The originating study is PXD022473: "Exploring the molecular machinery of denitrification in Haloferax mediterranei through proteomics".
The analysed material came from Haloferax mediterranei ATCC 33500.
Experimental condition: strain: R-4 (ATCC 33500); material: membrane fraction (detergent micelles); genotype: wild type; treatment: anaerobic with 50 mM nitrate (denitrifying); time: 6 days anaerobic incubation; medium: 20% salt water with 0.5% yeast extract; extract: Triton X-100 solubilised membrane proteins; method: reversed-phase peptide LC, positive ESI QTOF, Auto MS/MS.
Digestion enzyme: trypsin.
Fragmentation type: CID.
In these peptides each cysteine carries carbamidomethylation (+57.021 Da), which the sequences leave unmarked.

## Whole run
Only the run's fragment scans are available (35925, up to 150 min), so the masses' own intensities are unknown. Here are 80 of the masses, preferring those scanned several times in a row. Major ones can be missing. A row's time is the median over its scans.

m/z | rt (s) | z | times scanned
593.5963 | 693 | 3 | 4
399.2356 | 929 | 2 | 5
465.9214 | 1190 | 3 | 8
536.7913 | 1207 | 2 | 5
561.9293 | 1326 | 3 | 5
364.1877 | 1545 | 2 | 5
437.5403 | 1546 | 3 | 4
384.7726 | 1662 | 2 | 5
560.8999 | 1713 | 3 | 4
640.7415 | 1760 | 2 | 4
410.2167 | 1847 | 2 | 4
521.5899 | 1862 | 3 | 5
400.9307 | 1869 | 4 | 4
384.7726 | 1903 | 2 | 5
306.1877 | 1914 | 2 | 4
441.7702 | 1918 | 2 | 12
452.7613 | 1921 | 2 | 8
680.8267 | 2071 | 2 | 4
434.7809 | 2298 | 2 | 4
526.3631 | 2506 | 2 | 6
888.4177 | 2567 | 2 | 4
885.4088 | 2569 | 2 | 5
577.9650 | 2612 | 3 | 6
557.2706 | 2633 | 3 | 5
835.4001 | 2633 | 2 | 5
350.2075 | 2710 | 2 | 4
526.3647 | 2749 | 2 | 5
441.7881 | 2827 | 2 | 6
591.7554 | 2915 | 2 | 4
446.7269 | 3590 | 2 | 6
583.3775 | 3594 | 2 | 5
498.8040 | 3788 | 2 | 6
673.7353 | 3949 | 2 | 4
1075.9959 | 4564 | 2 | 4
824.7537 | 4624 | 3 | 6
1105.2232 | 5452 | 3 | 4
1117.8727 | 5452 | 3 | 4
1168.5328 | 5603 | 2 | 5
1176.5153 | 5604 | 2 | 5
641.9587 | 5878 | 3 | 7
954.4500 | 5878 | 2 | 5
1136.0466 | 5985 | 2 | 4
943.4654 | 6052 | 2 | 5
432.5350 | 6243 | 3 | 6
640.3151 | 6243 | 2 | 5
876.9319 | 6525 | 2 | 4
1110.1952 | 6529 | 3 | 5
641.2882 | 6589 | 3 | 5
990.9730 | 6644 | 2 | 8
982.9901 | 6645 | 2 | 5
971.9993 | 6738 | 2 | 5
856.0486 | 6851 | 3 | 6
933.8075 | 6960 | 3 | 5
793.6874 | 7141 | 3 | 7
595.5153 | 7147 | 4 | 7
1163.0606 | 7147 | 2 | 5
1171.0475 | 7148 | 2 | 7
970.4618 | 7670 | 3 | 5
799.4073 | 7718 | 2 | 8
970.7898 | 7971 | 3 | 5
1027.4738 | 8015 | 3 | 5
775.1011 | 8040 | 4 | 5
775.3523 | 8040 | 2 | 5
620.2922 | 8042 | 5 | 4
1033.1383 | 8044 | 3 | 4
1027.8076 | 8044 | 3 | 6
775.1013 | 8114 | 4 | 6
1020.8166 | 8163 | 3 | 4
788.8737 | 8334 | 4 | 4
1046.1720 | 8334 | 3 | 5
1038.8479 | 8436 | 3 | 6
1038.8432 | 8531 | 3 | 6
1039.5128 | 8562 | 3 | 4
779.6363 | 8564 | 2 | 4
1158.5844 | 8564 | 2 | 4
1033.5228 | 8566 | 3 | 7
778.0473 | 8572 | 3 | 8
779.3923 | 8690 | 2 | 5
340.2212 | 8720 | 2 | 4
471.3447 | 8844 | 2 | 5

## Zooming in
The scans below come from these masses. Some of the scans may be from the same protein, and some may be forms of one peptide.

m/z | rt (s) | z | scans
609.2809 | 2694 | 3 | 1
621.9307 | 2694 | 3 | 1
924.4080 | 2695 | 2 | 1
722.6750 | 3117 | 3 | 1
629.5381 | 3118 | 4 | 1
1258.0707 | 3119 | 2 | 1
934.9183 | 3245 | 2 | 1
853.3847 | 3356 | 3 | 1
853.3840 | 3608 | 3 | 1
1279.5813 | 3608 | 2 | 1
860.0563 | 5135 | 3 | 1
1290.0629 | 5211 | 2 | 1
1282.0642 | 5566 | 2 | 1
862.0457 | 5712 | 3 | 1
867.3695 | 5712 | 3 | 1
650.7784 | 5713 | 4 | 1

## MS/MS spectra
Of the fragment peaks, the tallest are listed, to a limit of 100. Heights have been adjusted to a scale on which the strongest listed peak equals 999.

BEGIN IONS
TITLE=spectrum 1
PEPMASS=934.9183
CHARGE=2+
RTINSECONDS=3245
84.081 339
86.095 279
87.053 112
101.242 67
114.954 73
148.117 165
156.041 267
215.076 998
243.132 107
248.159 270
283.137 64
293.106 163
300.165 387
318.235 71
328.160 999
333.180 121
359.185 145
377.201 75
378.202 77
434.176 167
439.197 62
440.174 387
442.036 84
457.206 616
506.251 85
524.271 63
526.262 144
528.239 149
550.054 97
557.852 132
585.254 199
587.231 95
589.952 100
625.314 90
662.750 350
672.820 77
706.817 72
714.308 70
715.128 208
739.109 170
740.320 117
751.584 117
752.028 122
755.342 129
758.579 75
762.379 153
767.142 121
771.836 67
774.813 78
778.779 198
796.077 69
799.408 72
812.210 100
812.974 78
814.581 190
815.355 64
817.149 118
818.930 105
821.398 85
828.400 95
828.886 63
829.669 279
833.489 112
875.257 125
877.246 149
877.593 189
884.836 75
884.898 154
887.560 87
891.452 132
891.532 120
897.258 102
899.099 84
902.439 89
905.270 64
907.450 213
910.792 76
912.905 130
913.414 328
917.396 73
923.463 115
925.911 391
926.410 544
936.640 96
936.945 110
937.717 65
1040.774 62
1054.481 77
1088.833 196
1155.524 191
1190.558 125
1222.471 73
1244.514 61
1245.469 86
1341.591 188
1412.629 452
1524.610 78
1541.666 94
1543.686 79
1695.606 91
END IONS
Candidate: (+43.01)-GNLEAGETYEHTFETK
Confidence: 0.90
From: Copper-binding plastocyanin like protein (pcy, I3R9L7)
Annotation:
* 84.08 = imm(K-NH3)
* 86.10 = imm(L/I)
* 215.08 = b2+
* 243.13 = int. LE
* 248.16 = y2+
* 300.17 = a3+
* 328.16 = b3+
* 359.19 = y3-H2O+
* 377.20 = y3+
* 439.20 = b4-H2O+
* 440.17 = b4-NH3+
* 457.21 = b4+
* 506.25 = y4-H2O+
* 524.27 = y4+
* 528.24 = b5+
* 585.25 = b6+
* 625.31 = y5+
* 706.82 = y12++
* 714.31 = b7+
* 762.38 = y6+
* 815.36 = b8+
* 884.90 = y15++
* 925.91 = precursor-H2O++
* 926.41 = precursor-NH3++
* 1054.48 = y8+
* 1155.52 = y9+
* 1244.51 = b11+
* 1341.59 = y11+
* 1412.63 = y12+
* 1541.67 = y13+

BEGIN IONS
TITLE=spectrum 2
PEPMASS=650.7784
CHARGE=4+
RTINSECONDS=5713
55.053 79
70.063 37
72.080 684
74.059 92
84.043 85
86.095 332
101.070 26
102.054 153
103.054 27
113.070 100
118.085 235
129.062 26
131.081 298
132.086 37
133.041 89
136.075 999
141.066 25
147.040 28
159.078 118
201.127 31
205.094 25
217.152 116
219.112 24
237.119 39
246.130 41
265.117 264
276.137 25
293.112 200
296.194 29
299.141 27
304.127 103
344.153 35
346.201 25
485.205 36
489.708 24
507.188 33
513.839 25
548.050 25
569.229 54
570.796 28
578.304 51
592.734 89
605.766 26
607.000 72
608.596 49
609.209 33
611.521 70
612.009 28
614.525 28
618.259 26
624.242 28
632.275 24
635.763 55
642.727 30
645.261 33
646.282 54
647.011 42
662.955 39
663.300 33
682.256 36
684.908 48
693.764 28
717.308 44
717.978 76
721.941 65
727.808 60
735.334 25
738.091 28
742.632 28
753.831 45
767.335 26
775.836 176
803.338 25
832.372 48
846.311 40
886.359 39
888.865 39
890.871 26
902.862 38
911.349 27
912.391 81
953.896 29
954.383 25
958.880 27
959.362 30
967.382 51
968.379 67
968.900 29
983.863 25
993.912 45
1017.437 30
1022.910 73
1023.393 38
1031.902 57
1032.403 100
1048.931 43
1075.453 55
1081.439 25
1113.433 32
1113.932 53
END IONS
Candidate: GTYEYYCIPHEMNGMVGTIEVV with a calcium ion in place of two protons (+37.947 Da) (unlocalised)
Confidence: 0.40
From: Copper-binding plastocyanin like protein (pcy, I3R9L7), if the peptide is right
Annotation:
* 70.06 = imm(P)
* 72.08 = imm(V)
* 74.06 = imm(T)
* 84.04 = imm(E-H2O)
* 86.10 = imm(L/I)
* 102.05 = imm(E)
* 118.09 = y1+
* 131.08 = a2+
* 132.09 = a2+ iso1
* 133.04 = imm(C(cam))
* 136.08 = imm(Y)
* 141.07 = b2-H2O+
* 159.08 = b2+
* 217.15 = y2+
* 265.12 = int. TY
* 293.11 = int. YE
* 304.13 = b3-H2O+
* 346.20 = y3+
* 646.28 = precursor-H2O++++
* 767.34 = y14-NH3++
* 775.84 = y14++
* 832.37 = y15++
* 912.39 = y16++
* 983.86 = b16-NH3++
* 993.91 = y17++
* 1032.40 = b8-H2O+
* 1075.45 = y18++

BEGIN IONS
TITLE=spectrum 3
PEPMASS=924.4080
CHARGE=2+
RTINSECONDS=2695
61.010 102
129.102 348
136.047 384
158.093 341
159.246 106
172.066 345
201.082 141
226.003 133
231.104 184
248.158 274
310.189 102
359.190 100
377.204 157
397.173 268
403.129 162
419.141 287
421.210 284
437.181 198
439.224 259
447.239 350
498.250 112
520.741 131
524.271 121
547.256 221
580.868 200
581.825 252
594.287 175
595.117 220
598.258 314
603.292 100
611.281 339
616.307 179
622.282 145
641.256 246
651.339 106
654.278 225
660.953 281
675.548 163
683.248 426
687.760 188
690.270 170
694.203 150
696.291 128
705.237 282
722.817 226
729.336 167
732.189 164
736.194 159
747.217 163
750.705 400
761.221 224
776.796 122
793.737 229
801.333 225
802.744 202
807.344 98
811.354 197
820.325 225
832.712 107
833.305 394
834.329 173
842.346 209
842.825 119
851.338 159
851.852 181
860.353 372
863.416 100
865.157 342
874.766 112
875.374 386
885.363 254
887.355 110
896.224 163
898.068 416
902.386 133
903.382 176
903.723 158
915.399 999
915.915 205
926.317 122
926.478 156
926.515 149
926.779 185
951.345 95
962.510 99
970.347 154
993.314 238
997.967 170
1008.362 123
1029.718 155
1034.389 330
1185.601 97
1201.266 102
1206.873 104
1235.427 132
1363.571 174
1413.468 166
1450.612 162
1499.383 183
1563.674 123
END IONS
Candidate: GNLEAGETYEHTFETK, carrying a sodium ion in place of a proton (+21.982 Da) at an undetermined site
Confidence: 0.35
From: Copper-binding plastocyanin like protein (pcy, I3R9L7), if the peptide is right
Annotation:
* 129.10 = y1-H2O+
* 248.16 = y2+
* 359.19 = y3-H2O+
* 377.20 = y3+
* 397.17 = b4-NH3+
* 524.27 = y4+
* 842.35 = b15-H2O++
* 842.83 = b15-NH3++
* 851.34 = b15++
* 915.40 = precursor-H2O++
* 1363.57 = y11+
* 1563.67 = y13+

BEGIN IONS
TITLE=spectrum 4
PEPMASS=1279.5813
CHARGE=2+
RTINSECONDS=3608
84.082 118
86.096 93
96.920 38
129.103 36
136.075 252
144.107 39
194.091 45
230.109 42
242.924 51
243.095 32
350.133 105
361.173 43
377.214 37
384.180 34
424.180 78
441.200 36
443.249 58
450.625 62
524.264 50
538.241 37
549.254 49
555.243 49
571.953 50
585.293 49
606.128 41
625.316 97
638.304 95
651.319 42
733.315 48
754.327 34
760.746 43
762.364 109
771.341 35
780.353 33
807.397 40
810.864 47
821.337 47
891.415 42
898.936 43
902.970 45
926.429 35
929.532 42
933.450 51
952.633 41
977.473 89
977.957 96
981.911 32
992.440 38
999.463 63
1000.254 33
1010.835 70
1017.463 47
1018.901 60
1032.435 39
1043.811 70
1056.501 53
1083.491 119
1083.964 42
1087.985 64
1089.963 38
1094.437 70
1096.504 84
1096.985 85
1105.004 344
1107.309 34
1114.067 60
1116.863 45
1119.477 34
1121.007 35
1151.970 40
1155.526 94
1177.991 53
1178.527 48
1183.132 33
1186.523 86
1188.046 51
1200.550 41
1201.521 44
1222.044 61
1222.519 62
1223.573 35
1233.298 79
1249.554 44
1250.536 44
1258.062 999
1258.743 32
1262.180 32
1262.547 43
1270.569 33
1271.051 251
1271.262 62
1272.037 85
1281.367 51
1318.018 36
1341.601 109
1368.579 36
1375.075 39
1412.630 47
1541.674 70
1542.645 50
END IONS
Compared with scan 1, this peptide measures about 689.33 Da heavier. Shared peaks include scan 1's y4+, y5+, y6+, y9+, y11+, y12+ and y13+. Moved by the same mass: scan 1's b3+ to 1017.46 (b9+ here).
Candidate: DAYPDK(+43.01)GNLEAGETYEHTFETK
Confidence: 0.75
From: Copper-binding plastocyanin like protein (pcy, I3R9L7), if the peptide is right
Annotation:
* 84.08 = imm(K-NH3)
* 86.10 = imm(L/I)
* 129.10 = y1-H2O+
* 136.08 = imm(Y)
* 350.13 = b3+
* 524.26 = y4+
* 625.32 = y5+
* 733.32 = b6+
* 762.36 = y6+
* 771.34 = y13++
* 891.42 = y7+
* 999.46 = b9-H2O+
* 1017.46 = b9+
* 1096.50 = y19-NH3++
* 1105.00 = y19++
* 1155.53 = y9+
* 1186.52 = y20++
* 1222.04 = y21++
* 1270.57 = precursor-H2O++
* 1271.05 = precursor-NH3++
* 1341.60 = y11+
* 1412.63 = y12+
* 1541.67 = y13+

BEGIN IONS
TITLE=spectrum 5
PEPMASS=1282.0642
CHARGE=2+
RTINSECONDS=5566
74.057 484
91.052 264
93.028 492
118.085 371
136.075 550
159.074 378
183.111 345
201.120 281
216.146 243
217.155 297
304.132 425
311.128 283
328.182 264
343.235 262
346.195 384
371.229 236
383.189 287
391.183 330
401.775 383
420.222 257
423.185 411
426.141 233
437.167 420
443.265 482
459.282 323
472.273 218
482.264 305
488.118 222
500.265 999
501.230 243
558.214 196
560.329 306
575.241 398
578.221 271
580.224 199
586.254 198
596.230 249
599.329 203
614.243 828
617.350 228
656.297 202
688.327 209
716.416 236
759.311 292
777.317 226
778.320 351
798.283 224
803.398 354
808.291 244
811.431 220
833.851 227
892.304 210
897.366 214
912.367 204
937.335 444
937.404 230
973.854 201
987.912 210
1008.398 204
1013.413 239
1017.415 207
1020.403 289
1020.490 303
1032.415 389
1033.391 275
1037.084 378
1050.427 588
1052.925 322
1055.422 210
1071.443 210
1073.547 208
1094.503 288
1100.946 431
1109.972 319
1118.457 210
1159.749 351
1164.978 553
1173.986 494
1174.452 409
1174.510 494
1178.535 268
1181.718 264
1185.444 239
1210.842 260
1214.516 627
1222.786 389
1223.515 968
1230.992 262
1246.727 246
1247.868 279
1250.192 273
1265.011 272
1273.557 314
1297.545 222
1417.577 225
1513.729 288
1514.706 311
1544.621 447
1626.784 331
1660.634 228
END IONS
Candidate: GTYEYYCIPHEMN(+0.98)GMVGTIEVV
Confidence: 0.90
From: Copper-binding plastocyanin like protein (pcy, I3R9L7)
Annotation:
* 118.09 = y1+
* 136.08 = imm(Y)
* 159.07 = b2+
* 217.16 = y2+
* 304.13 = b3-H2O+
* 328.18 = y3-H2O+
* 346.20 = y3+
* 371.23 = int. VGTI
* 459.28 = y4+
* 560.33 = y5+
* 586.25 = a5+
* 596.23 = b5-H2O+
* 599.33 = y6-H2O+
* 614.24 = b5+
* 617.35 = y6+
* 716.42 = y7+
* 759.31 = b6-H2O+
* 777.32 = b6+
* 937.34 = b7+
* 1032.42 = b8-H2O+
* 1050.43 = b8+
* 1052.93 = b18++
* 1100.95 = b19-NH3++
* 1164.98 = b20-H2O++
* 1173.99 = b20++
* 1214.52 = b21-H2O++
* 1223.52 = b21++
* 1273.56 = precursor-NH3++
* 1513.73 = y14+
* 1544.62 = b12+
* 1626.78 = y15+

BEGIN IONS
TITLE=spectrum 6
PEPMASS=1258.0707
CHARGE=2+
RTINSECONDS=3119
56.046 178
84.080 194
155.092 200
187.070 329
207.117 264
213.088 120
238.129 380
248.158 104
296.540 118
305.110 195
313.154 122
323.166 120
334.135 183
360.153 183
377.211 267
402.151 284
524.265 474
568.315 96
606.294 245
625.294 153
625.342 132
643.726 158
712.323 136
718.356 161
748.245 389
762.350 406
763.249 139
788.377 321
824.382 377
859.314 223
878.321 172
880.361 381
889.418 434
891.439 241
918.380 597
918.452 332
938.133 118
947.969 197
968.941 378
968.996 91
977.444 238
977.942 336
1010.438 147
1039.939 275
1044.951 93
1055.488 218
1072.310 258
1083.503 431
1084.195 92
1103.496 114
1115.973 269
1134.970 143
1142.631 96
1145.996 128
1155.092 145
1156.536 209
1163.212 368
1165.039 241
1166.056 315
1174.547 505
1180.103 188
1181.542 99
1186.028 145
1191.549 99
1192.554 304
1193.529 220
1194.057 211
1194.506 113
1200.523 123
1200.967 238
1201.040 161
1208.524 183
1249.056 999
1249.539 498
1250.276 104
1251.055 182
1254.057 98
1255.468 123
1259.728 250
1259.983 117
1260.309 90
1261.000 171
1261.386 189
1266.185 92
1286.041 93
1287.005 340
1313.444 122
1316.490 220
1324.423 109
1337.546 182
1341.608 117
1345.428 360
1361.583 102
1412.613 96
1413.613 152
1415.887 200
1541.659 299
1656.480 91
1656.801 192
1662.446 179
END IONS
Against scan 1, this peptide measures about 646.30 Da heavier. The peaks in common include scan 1's y2+, y4+, y11+, y12+ and y13+. Shifted by that mass: scan 1's b4+ to 1103.50 (b10+ here), b5+ to 1174.55 (b11+ here).
Candidate: DAYPDKGNLEAGETYEHTFETK
Confidence: 0.90
From: Copper-binding plastocyanin like protein (pcy, I3R9L7)
Annotation:
* 84.08 = imm(K-NH3)
* 187.07 = b2+
* 248.16 = y2+
* 524.27 = y4+
* 762.35 = y13-H2O++
* 968.94 = y17-NH3++
* 977.44 = y17++
* 977.94 = y17++ iso1
* 1083.50 = y19++
* 1103.50 = b10+
* 1156.54 = b11-H2O+
* 1165.04 = y20++
* 1174.55 = b11+
* 1191.55 = y21-H2O++
* 1200.52 = y21++
* 1249.06 = precursor-H2O++
* 1249.54 = precursor-NH3++
* 1341.61 = y11+
* 1412.61 = y12+
* 1413.61 = y12+ iso1
* 1541.66 = y13+

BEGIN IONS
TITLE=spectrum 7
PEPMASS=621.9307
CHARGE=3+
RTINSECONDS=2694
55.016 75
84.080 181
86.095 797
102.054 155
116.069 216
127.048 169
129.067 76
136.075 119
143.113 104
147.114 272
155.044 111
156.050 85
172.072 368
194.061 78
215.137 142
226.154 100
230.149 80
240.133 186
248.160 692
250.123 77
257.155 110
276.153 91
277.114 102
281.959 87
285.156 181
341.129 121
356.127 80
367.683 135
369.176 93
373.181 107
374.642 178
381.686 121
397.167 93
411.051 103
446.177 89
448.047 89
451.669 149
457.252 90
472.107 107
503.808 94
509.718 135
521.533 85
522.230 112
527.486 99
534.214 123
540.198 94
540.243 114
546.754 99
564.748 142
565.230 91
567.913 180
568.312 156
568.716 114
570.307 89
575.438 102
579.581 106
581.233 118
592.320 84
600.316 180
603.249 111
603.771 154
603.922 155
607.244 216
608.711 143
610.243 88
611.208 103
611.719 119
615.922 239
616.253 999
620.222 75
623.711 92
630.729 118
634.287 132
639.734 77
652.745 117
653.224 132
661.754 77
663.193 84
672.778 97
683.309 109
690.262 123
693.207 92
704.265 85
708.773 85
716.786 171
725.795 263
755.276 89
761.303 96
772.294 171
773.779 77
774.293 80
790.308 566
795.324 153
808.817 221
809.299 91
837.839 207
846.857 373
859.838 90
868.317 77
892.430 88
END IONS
Candidate: GNLEAGETYEHTFETK + a calcium ion in place of two protons (+37.947 Da) (site open)
Confidence: 0.90
From: Copper-binding plastocyanin like protein (pcy, I3R9L7)
Annotation:
* 84.08 = imm(K-NH3)
* 86.10 = imm(L/I)
* 102.05 = imm(E)
* 116.07 = y2-NH3++
* 129.07 = int. AG
* 136.08 = imm(Y)
* 147.11 = y1+
* 155.04 = b2-NH3+
* 172.07 = b2+
* 230.15 = y2-H2O+
* 248.16 = y2+
* 285.16 = b3+
* 373.18 = y6-NH3++
* 381.69 = y6++
* 397.17 = b4-NH3+
* 611.72 = b11-NH3++
* 615.92 = precursor-H2O+++
* 616.25 = precursor-NH3+++
* 620.22 = b11++
* 661.75 = y10++
* 690.26 = y11++
* 716.79 = y12-H2O++
* 725.80 = y12++
* 790.31 = y13++
* 808.82 = b14++
* 837.84 = y14-H2O++
* 846.86 = y14++

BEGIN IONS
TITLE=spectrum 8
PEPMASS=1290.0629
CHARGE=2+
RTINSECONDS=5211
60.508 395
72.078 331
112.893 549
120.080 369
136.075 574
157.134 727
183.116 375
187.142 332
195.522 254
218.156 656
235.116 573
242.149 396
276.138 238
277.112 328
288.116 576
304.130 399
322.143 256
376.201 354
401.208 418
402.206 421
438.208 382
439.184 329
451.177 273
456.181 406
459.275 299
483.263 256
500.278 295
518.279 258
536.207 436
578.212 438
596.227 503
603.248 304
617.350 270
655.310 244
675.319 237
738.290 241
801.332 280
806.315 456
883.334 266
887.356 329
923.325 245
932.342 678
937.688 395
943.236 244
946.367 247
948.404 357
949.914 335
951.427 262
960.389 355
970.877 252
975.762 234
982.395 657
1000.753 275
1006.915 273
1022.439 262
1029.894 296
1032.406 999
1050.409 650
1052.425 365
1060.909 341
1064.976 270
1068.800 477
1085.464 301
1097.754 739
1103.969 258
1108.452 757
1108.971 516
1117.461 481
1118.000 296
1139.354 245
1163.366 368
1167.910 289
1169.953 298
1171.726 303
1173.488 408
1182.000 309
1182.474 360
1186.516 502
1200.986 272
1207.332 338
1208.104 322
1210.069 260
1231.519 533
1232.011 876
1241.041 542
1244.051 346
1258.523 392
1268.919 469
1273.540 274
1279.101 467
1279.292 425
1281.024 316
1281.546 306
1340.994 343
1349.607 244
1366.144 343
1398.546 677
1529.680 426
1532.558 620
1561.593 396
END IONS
Candidate: GTYEYYCIPHEMN(+0.98)GM(+15.99)VGTIEVV
Confidence: 0.30
Alternatives: GTYEYYCIPHEM(+15.99)N(+0.98)GMVGTIEVV (confidence 0.25)
From: Copper-binding plastocyanin like protein (pcy, I3R9L7), if the peptide is right
Annotation (top candidate):
* 72.08 = imm(V)
* 136.08 = imm(Y)
* 304.13 = b3-H2O+
* 322.14 = b3+
* 451.18 = b4+
* 459.28 = y4+
* 596.23 = b5-H2O+
* 617.35 = y6+
* 923.33 = b15-H2O++
* 932.34 = b15++
* 1032.41 = b8-H2O+
* 1050.41 = b8+
* 1052.43 = b18-NH3++
* 1060.91 = b18++
* 1064.98 = y18++
* 1108.45 = b19-H2O++
* 1108.97 = b19-NH3++
* 1117.46 = b19++
* 1173.49 = b20-NH3++
* 1182.00 = b20++
* 1231.52 = b21++
* 1232.01 = b21++ iso1
* 1281.02 = precursor-H2O++
* 1281.55 = precursor-NH3++
* 1529.68 = y14+

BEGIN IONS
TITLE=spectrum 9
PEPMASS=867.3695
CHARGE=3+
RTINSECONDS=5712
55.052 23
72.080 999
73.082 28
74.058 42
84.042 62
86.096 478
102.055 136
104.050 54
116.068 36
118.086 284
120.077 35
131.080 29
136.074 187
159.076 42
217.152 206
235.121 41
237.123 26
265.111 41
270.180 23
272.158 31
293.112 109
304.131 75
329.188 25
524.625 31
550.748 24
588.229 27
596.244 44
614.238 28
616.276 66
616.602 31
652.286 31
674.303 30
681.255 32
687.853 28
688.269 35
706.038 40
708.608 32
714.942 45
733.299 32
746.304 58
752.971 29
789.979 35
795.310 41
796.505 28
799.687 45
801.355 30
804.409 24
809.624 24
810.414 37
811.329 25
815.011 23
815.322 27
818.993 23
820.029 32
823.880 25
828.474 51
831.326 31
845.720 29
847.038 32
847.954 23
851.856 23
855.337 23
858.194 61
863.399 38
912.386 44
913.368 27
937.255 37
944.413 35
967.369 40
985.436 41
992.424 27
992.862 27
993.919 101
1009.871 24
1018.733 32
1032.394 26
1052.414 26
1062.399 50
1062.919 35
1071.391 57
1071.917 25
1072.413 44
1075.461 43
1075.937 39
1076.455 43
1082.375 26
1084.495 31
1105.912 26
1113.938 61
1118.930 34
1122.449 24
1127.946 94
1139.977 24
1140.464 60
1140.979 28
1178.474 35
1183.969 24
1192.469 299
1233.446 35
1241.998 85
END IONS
Candidate: GTYEYYCIPHEMNGMVGTIEVV, carrying a potassium ion in place of a proton (+37.956 Da) at an undetermined site
Confidence: 0.40
From: Copper-binding plastocyanin like protein (pcy, I3R9L7), if the peptide is right
Annotation:
* 72.08 = imm(V)
* 73.08 = imm(V) iso1
* 84.04 = imm(E-H2O)
* 86.10 = imm(L/I)
* 102.06 = imm(E)
* 104.05 = imm(M)
* 118.09 = y1+
* 131.08 = a2+
* 136.07 = imm(Y)
* 159.08 = b2+
* 217.15 = y2+
* 272.16 = int. GTI
* 293.11 = int. YE
* 304.13 = b3-H2O+
* 614.24 = b5+
* 823.88 = y15-NH3++
* 912.39 = y16++
* 993.92 = y17++
* 1032.39 = b8-H2O+
* 1062.40 = b18-H2O++
* 1071.39 = b18++
* 1075.46 = y18++
* 1118.93 = b19-H2O++
* 1127.95 = b19++
* 1139.98 = y19++
* 1183.97 = b20-NH3++
* 1192.47 = b20++
* 1242.00 = b21++

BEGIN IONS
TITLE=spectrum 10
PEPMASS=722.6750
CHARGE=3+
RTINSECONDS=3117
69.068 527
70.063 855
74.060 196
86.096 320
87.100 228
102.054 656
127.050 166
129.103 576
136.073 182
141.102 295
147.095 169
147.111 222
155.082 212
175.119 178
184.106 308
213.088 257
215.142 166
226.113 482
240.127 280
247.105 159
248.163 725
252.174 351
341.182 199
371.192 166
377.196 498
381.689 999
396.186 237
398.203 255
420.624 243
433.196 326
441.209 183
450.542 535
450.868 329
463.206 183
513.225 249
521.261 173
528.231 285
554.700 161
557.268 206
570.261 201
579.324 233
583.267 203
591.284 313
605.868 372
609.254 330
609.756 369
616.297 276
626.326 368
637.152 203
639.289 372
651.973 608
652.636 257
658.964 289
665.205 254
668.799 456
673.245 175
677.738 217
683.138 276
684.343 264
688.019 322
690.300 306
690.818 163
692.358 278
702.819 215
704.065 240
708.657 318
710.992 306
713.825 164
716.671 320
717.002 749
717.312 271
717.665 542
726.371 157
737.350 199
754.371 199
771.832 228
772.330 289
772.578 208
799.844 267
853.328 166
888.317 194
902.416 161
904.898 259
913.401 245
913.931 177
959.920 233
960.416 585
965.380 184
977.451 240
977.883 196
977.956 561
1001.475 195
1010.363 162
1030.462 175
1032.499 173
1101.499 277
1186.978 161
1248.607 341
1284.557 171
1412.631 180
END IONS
Relative to scan 6, the neutral mass is about 349.12 Da lighter. Shared peaks include that scan's y2+, y12+ and y17++. Shifted by that mass: that scan's b10+ to 754.37 (b7+ here).
Candidate: PDKGNLEAGETYEHTFETK
Confidence: 0.98
From: Copper-binding plastocyanin like protein (pcy, I3R9L7)
Annotation:
* 70.06 = imm(P)
* 74.06 = y1++
* 86.10 = imm(L/I)
* 102.05 = imm(E)
* 129.10 = y1-H2O+
* 136.07 = imm(Y)
* 147.11 = y1+
* 213.09 = b2+
* 248.16 = y2+
* 341.18 = b3+
* 371.19 = int. LEAG
* 377.20 = y3+
* 381.69 = y6++
* 398.20 = b4+
* 433.20 = b9-NH3++
* 651.97 = y17+++
* 702.82 = b13++
* 716.67 = precursor-H2O+++
* 717.00 = precursor-NH3+++
* 726.37 = a7+
* 737.35 = b7-NH3+
* 754.37 = b7+
* 904.90 = y16-NH3++
* 913.40 = y16++
* 959.92 = b17++
* 977.45 = y17++
* 1284.56 = y10+
* 1412.63 = y12+

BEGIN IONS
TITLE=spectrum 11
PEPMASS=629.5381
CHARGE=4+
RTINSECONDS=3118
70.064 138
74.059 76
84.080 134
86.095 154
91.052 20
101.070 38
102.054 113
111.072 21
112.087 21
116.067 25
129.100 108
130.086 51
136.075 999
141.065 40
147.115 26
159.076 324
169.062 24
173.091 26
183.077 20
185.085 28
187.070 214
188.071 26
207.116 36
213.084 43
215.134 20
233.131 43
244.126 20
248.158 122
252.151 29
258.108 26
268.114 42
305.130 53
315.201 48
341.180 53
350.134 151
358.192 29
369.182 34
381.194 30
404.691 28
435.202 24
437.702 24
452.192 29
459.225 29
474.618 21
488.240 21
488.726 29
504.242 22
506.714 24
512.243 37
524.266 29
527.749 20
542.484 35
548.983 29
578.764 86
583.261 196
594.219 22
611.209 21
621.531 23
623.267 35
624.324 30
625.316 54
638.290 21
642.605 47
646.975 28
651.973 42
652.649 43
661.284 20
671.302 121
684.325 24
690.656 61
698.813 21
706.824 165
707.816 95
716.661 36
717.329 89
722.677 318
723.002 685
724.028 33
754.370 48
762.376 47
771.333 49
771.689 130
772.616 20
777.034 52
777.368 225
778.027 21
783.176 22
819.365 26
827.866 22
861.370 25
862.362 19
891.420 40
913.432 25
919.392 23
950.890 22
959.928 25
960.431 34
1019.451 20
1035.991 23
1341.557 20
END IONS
The same neutral mass as scan 6, in a different charge state and at about the same time. Recurring here: that scan's b2+, y2+ and y4+.
Candidate: DAYPDKGNLEAGETYEHTFETK
Confidence: 0.99
From: Copper-binding plastocyanin like protein (pcy, I3R9L7)
Annotation:
* 70.06 = imm(P)
* 74.06 = y1++
* 84.08 = imm(K-NH3)
* 86.10 = imm(L/I)
* 102.05 = imm(E)
* 130.09 = y1-NH3+
* 136.08 = imm(Y)
* 147.12 = y1+
* 159.08 = a2+
* 169.06 = b2-H2O+
* 187.07 = b2+
* 244.13 = int. DK
* 248.16 = y2+
* 258.11 = int. EAG
* 341.18 = int. PDK
* 350.13 = b3+
* 437.70 = y7-NH3++
* 504.24 = int. YPDK
* 512.24 = int. PDKGN
* 524.27 = y4+
* 527.75 = y8++
* 578.76 = b11-H2O++
* 625.32 = y5+
* 651.97 = y17+++
* 671.30 = y11++
* 706.82 = y12++
* 722.68 = y19+++
* 762.38 = y6+
* 771.33 = y13++
* 777.03 = y20+++
* 819.37 = y14-NH3++
* 861.37 = b8+
* 891.42 = y7+
* 913.43 = y16++

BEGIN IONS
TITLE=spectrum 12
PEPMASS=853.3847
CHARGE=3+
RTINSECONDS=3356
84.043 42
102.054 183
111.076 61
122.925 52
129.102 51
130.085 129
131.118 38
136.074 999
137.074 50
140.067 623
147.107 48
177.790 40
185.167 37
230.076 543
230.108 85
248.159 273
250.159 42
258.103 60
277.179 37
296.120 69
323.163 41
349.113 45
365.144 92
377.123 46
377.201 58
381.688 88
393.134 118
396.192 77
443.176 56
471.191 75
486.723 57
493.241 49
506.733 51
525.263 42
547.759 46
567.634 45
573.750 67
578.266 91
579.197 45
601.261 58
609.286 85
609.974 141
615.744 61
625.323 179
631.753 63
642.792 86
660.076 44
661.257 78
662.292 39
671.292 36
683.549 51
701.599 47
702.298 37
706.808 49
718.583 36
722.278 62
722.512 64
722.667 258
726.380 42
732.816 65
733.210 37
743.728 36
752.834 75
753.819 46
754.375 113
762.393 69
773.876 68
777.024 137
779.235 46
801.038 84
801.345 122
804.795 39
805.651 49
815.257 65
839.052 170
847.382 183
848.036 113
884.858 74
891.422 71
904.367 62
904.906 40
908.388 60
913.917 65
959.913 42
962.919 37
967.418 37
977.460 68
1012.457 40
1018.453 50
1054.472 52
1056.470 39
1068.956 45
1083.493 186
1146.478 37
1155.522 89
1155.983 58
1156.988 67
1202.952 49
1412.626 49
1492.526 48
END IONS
Compared with scan 6, the neutral mass is about 43.01 Da heavier. Recurring here: scan 6's y2+, y12+, y17++ and y19++. Moved by the same mass: that scan's b2+ to 230.08, b10+ to 1146.48.
Candidate: (+43.01)-DAYPDKGNLEAGETYEHTFETK
Confidence: 0.70
From: Copper-binding plastocyanin like protein (pcy, I3R9L7), if the peptide is right
Annotation:
* 84.04 = imm(E-H2O)
* 102.05 = imm(E)
* 129.10 = y1-H2O+
* 130.09 = y1-NH3+
* 136.07 = imm(Y)
* 230.08 = b2+
* 248.16 = y2+
* 365.14 = a3+
* 377.20 = y3+
* 381.69 = y6++
* 393.13 = b3+
* 573.75 = b10++
* 578.27 = y9++
* 609.29 = b11++
* 625.32 = y5+
* 642.79 = y10++
* 662.29 = y11-H2O++
* 671.29 = y11++
* 702.30 = b13++
* 706.81 = y12++
* 722.67 = y19+++
* 752.83 = b14++
* 762.39 = y6+
* 777.02 = y20+++
* 847.38 = precursor-H2O+++
* 891.42 = y7+
* 904.37 = b8+
* 904.91 = y16-NH3++
* 967.42 = b17++
* 977.46 = y17++
* 1054.47 = y8+
* 1083.49 = y19++
* 1146.48 = b10+
* 1155.52 = y9+
* 1155.98 = b20++
* 1412.63 = y12+

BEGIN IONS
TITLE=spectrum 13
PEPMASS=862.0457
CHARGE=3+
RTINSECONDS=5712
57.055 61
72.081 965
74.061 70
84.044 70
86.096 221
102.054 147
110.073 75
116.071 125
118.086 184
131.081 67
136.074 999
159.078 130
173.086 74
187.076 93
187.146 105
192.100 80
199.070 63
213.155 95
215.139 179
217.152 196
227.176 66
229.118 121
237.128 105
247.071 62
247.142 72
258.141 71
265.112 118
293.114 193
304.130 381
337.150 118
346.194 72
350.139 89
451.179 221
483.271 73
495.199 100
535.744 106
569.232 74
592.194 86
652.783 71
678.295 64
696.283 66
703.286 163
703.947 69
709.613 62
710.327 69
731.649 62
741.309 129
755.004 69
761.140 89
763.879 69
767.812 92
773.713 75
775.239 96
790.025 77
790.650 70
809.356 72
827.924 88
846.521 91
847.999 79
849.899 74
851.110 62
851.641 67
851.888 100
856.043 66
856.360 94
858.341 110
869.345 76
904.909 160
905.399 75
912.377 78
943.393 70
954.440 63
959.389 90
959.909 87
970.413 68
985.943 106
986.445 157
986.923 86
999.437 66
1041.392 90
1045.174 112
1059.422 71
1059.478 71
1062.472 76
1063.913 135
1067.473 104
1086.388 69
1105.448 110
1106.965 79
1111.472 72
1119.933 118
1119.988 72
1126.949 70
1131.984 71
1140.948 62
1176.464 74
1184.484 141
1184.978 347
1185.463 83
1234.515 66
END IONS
Candidate: GTYEYYCIPHEMNGMVGTIEVV with a sodium ion in place of a proton (+21.982 Da); the site is not settled
Confidence: 0.40
From: Copper-binding plastocyanin like protein (pcy, I3R9L7), if the peptide is right
Annotation:
* 72.08 = imm(V)
* 74.06 = imm(T)
* 84.04 = imm(E-H2O)
* 86.10 = imm(L/I)
* 102.05 = imm(E)
* 110.07 = imm(H)
* 118.09 = y1+
* 131.08 = a2+
* 136.07 = imm(Y)
* 159.08 = b2+
* 217.15 = y2+
* 258.14 = int. VGT
* 304.13 = b3-H2O+
* 346.19 = y3+
* 451.18 = b4+
* 710.33 = y13-H2O++
* 809.36 = y20+++
* 856.04 = precursor-H2O+++
* 856.36 = precursor-NH3+++
* 869.35 = b14++
* 985.94 = y17++
* 986.45 = y17++ iso1
* 1067.47 = y18++
* 1111.47 = b19-NH3++
* 1119.99 = b19++
* 1131.98 = y19++
* 1184.48 = b20++
* 1184.98 = b20++ iso1

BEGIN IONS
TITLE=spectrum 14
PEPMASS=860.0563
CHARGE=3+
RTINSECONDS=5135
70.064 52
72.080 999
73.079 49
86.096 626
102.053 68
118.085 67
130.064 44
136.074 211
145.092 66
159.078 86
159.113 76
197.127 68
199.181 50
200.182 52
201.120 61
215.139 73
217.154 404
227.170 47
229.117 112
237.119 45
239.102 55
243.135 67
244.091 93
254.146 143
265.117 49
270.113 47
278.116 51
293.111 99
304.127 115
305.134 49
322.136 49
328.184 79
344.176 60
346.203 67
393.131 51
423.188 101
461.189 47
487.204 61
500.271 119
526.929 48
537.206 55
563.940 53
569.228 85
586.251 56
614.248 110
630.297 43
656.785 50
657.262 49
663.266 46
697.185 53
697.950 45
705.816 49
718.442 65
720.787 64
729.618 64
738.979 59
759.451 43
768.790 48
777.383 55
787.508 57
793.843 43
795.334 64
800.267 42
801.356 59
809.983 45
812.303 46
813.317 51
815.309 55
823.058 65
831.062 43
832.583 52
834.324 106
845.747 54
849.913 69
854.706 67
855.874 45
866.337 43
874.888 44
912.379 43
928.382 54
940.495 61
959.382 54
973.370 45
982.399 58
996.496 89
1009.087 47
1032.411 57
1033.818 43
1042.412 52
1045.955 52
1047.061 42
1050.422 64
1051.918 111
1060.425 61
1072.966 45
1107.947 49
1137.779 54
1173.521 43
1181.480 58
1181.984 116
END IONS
Relative to scan 5, this peptide measures about 15.03 Da heavier. Shared peaks include that scan's b2+, b5+, b8+, y1+, y2+ and y3+. Moved by the same mass, divided by the ion's charge: that scan's b18++ to 1060.43, b20++ to 1181.48.
Candidate: GTYEYYCIPHEM(+15.99)NGMVGTIEVV
Confidence: 0.75
Alternatives: GTYEYYCIPHEMNGM(+15.99)VGTIEVV (confidence 0.15)
From: Copper-binding plastocyanin like protein (pcy, I3R9L7)
Annotation (top candidate):
* 70.06 = imm(P)
* 72.08 = imm(V)
* 86.10 = imm(L/I)
* 118.09 = y1+
* 136.07 = imm(Y)
* 159.08 = b2+
* 197.13 = int. TI-H2O
* 215.14 = int. TI
* 217.15 = y2+
* 229.12 = int. EV
* 243.14 = int. IE
* 265.12 = int. TY
* 293.11 = int. YE
* 304.13 = b3-H2O+
* 322.14 = b3+
* 328.18 = y3-H2O+
* 346.20 = y3+
* 586.25 = a5+
* 614.25 = b5+
* 866.34 = b14++
* 1032.41 = b8-H2O+
* 1050.42 = b8+
* 1051.92 = b18-NH3++
* 1060.43 = b18++
* 1107.95 = b19-H2O++
* 1181.48 = b20++
* 1181.98 = b20++ iso1

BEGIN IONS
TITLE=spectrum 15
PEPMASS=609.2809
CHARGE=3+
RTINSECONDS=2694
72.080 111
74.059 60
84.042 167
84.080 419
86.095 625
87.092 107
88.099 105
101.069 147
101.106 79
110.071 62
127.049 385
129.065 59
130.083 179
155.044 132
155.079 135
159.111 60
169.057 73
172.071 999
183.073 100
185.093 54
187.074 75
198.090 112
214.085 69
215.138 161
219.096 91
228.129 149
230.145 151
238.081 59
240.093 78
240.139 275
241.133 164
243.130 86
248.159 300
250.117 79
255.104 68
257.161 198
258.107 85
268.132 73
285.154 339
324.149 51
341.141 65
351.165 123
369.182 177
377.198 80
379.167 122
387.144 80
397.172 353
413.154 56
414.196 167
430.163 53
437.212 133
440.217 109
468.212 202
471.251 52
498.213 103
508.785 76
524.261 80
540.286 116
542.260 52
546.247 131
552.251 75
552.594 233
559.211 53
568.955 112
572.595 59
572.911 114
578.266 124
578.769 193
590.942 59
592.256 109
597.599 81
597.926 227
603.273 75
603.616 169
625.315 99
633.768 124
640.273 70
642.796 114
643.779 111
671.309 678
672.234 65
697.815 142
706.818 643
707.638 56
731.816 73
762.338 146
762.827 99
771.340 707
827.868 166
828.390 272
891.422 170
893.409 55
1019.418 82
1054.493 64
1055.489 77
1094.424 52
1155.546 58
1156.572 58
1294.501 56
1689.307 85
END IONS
Compared with scan 7, the neutral mass is about 37.95 Da lighter. The peaks in common include scan 7's b2+, b3+ and y2+. Shifted by that mass, divided by the ion's charge: scan 7's y12++ to 706.82, y13++ to 771.34, y14++ to 827.87.
Candidate: GNLEAGETYEHTFETK
Confidence: 0.99
From: Copper-binding plastocyanin like protein (pcy, I3R9L7)
Annotation:
* 74.06 = y1++
* 84.08 = imm(K-NH3)
* 86.10 = imm(L/I)
* 101.11 = imm(K)
* 110.07 = imm(H)
* 129.07 = int. AG
* 155.04 = b2-NH3+
* 172.07 = b2+
* 248.16 = y2+
* 257.16 = a3+
* 258.11 = int. EAG
* 268.13 = b3-NH3+
* 285.15 = b3+
* 377.20 = y3+
* 397.17 = b4-NH3+
* 414.20 = b4+
* 437.21 = y7-H2O++
* 468.21 = b5-NH3+
* 524.26 = y4+
* 542.26 = b6+
* 578.27 = y9++
* 592.26 = b11-H2O++
* 603.27 = precursor-H2O+++
* 603.62 = precursor-NH3+++
* 625.32 = y5+
* 642.80 = y10++
* 671.31 = b7+
* 697.82 = y12-H2O++
* 706.82 = y12++
* 762.34 = y13-H2O++
* 762.83 = y13-NH3++
* 771.34 = y13++
* 827.87 = y14++
* 891.42 = y7+
* 1054.49 = y8+
* 1055.49 = y8+ iso1
* 1155.55 = y9+

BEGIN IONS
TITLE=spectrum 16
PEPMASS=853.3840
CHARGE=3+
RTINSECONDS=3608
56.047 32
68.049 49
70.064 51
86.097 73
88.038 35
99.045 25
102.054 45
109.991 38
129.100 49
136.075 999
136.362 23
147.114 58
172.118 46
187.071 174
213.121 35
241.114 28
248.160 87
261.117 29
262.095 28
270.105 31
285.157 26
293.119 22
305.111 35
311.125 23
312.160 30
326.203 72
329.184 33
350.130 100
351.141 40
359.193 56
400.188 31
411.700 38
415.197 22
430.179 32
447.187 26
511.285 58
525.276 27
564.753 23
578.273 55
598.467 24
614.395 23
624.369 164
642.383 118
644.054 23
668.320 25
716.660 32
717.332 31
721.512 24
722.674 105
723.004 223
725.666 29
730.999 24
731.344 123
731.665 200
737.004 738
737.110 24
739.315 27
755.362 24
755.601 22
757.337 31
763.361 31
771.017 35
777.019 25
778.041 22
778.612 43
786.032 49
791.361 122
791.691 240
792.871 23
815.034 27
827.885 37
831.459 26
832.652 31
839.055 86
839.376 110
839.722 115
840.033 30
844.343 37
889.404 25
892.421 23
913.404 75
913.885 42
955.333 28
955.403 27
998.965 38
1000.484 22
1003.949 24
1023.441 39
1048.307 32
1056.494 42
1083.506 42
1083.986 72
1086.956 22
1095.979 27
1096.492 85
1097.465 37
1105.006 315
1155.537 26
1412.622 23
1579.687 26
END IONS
Candidate: DAYPDK(+43.01)GNLEAGETYEHTFETK
Confidence: 0.40
From: Copper-binding plastocyanin like protein (pcy, I3R9L7), if the peptide is right
Annotation:
* 70.06 = imm(P)
* 86.10 = imm(L/I)
* 88.04 = a1+
* 102.05 = imm(E)
* 136.08 = imm(Y)
* 147.11 = y1+
* 187.07 = b2+
* 248.16 = y2+
* 285.16 = int. GNL
* 350.13 = b3+
* 359.19 = y3-H2O+
* 447.19 = b4+
* 564.75 = b10-H2O++
* 578.27 = y9++
* 737.00 = y19+++
* 791.36 = y20+++
* 791.69 = y20+++ iso1
* 815.03 = y21+++
* 827.89 = y14++
* 913.40 = y16++
* 998.97 = y17++
* 1056.49 = y18++
* 1096.49 = y19-NH3++
* 1105.01 = y19++
* 1155.54 = y9+
* 1412.62 = y12+

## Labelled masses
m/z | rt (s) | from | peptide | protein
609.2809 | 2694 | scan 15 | GNLEAGETYEHTFETK | pcy
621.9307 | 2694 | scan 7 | GNLEAGETYEHTFETK and a calcium ion in place of two protons (+37.947 Da), position not fixed by the fragments | pcy
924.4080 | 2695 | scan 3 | GNLEAGETYEHTFETK + a sodium ion in place of a proton (+21.982 Da) (site open) (only a guess) | pcy, if the peptide is right
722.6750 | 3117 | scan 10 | PDKGNLEAGETYEHTFETK | pcy
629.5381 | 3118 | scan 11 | DAYPDKGNLEAGETYEHTFETK | pcy
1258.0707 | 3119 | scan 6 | DAYPDKGNLEAGETYEHTFETK | pcy
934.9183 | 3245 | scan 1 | (+43.01)-GNLEAGETYEHTFETK | pcy
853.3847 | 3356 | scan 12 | (+43.01)-DAYPDKGNLEAGETYEHTFETK (uncertain) | pcy, if the peptide is right
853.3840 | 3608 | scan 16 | DAYPDK(+43.01)GNLEAGETYEHTFETK (only a guess) | pcy, if the peptide is right
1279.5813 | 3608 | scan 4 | DAYPDK(+43.01)GNLEAGETYEHTFETK (uncertain) | pcy, if the peptide is right
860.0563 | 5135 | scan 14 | GTYEYYCIPHEM(+15.99)NGMVGTIEVV (site uncertain) | pcy
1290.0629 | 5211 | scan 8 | GTYEYYCIPHEMN(+0.98)GM(+15.99)VGTIEVV (only a guess) | pcy, if the peptide is right
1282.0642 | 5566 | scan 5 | GTYEYYCIPHEMN(+0.98)GMVGTIEVV | pcy
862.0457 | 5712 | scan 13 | GTYEYYCIPHEMNGMVGTIEVV with a sodium ion in place of a proton (+21.982 Da) (unlocalised) (only a guess) | pcy, if the peptide is right
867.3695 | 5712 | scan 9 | GTYEYYCIPHEMNGMVGTIEVV and a potassium ion in place of a proton (+37.956 Da), position not fixed by the fragments (only a guess) | pcy, if the peptide is right
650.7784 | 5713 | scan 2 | GTYEYYCIPHEMNGMVGTIEVV, carrying a calcium ion in place of two protons (+37.947 Da) at an undetermined site (only a guess) | pcy, if the peptide is right

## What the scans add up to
- Scans 1, 5, 6, 7, 10, 11, 14 and 15: 4 peptides of Copper-binding plastocyanin like protein (pcy, I3R9L7). These scans cover residues 130-173 of its 173 residues. Scans 2, 3, 4, 8, 9, 12, 13 and 16 may belong here too.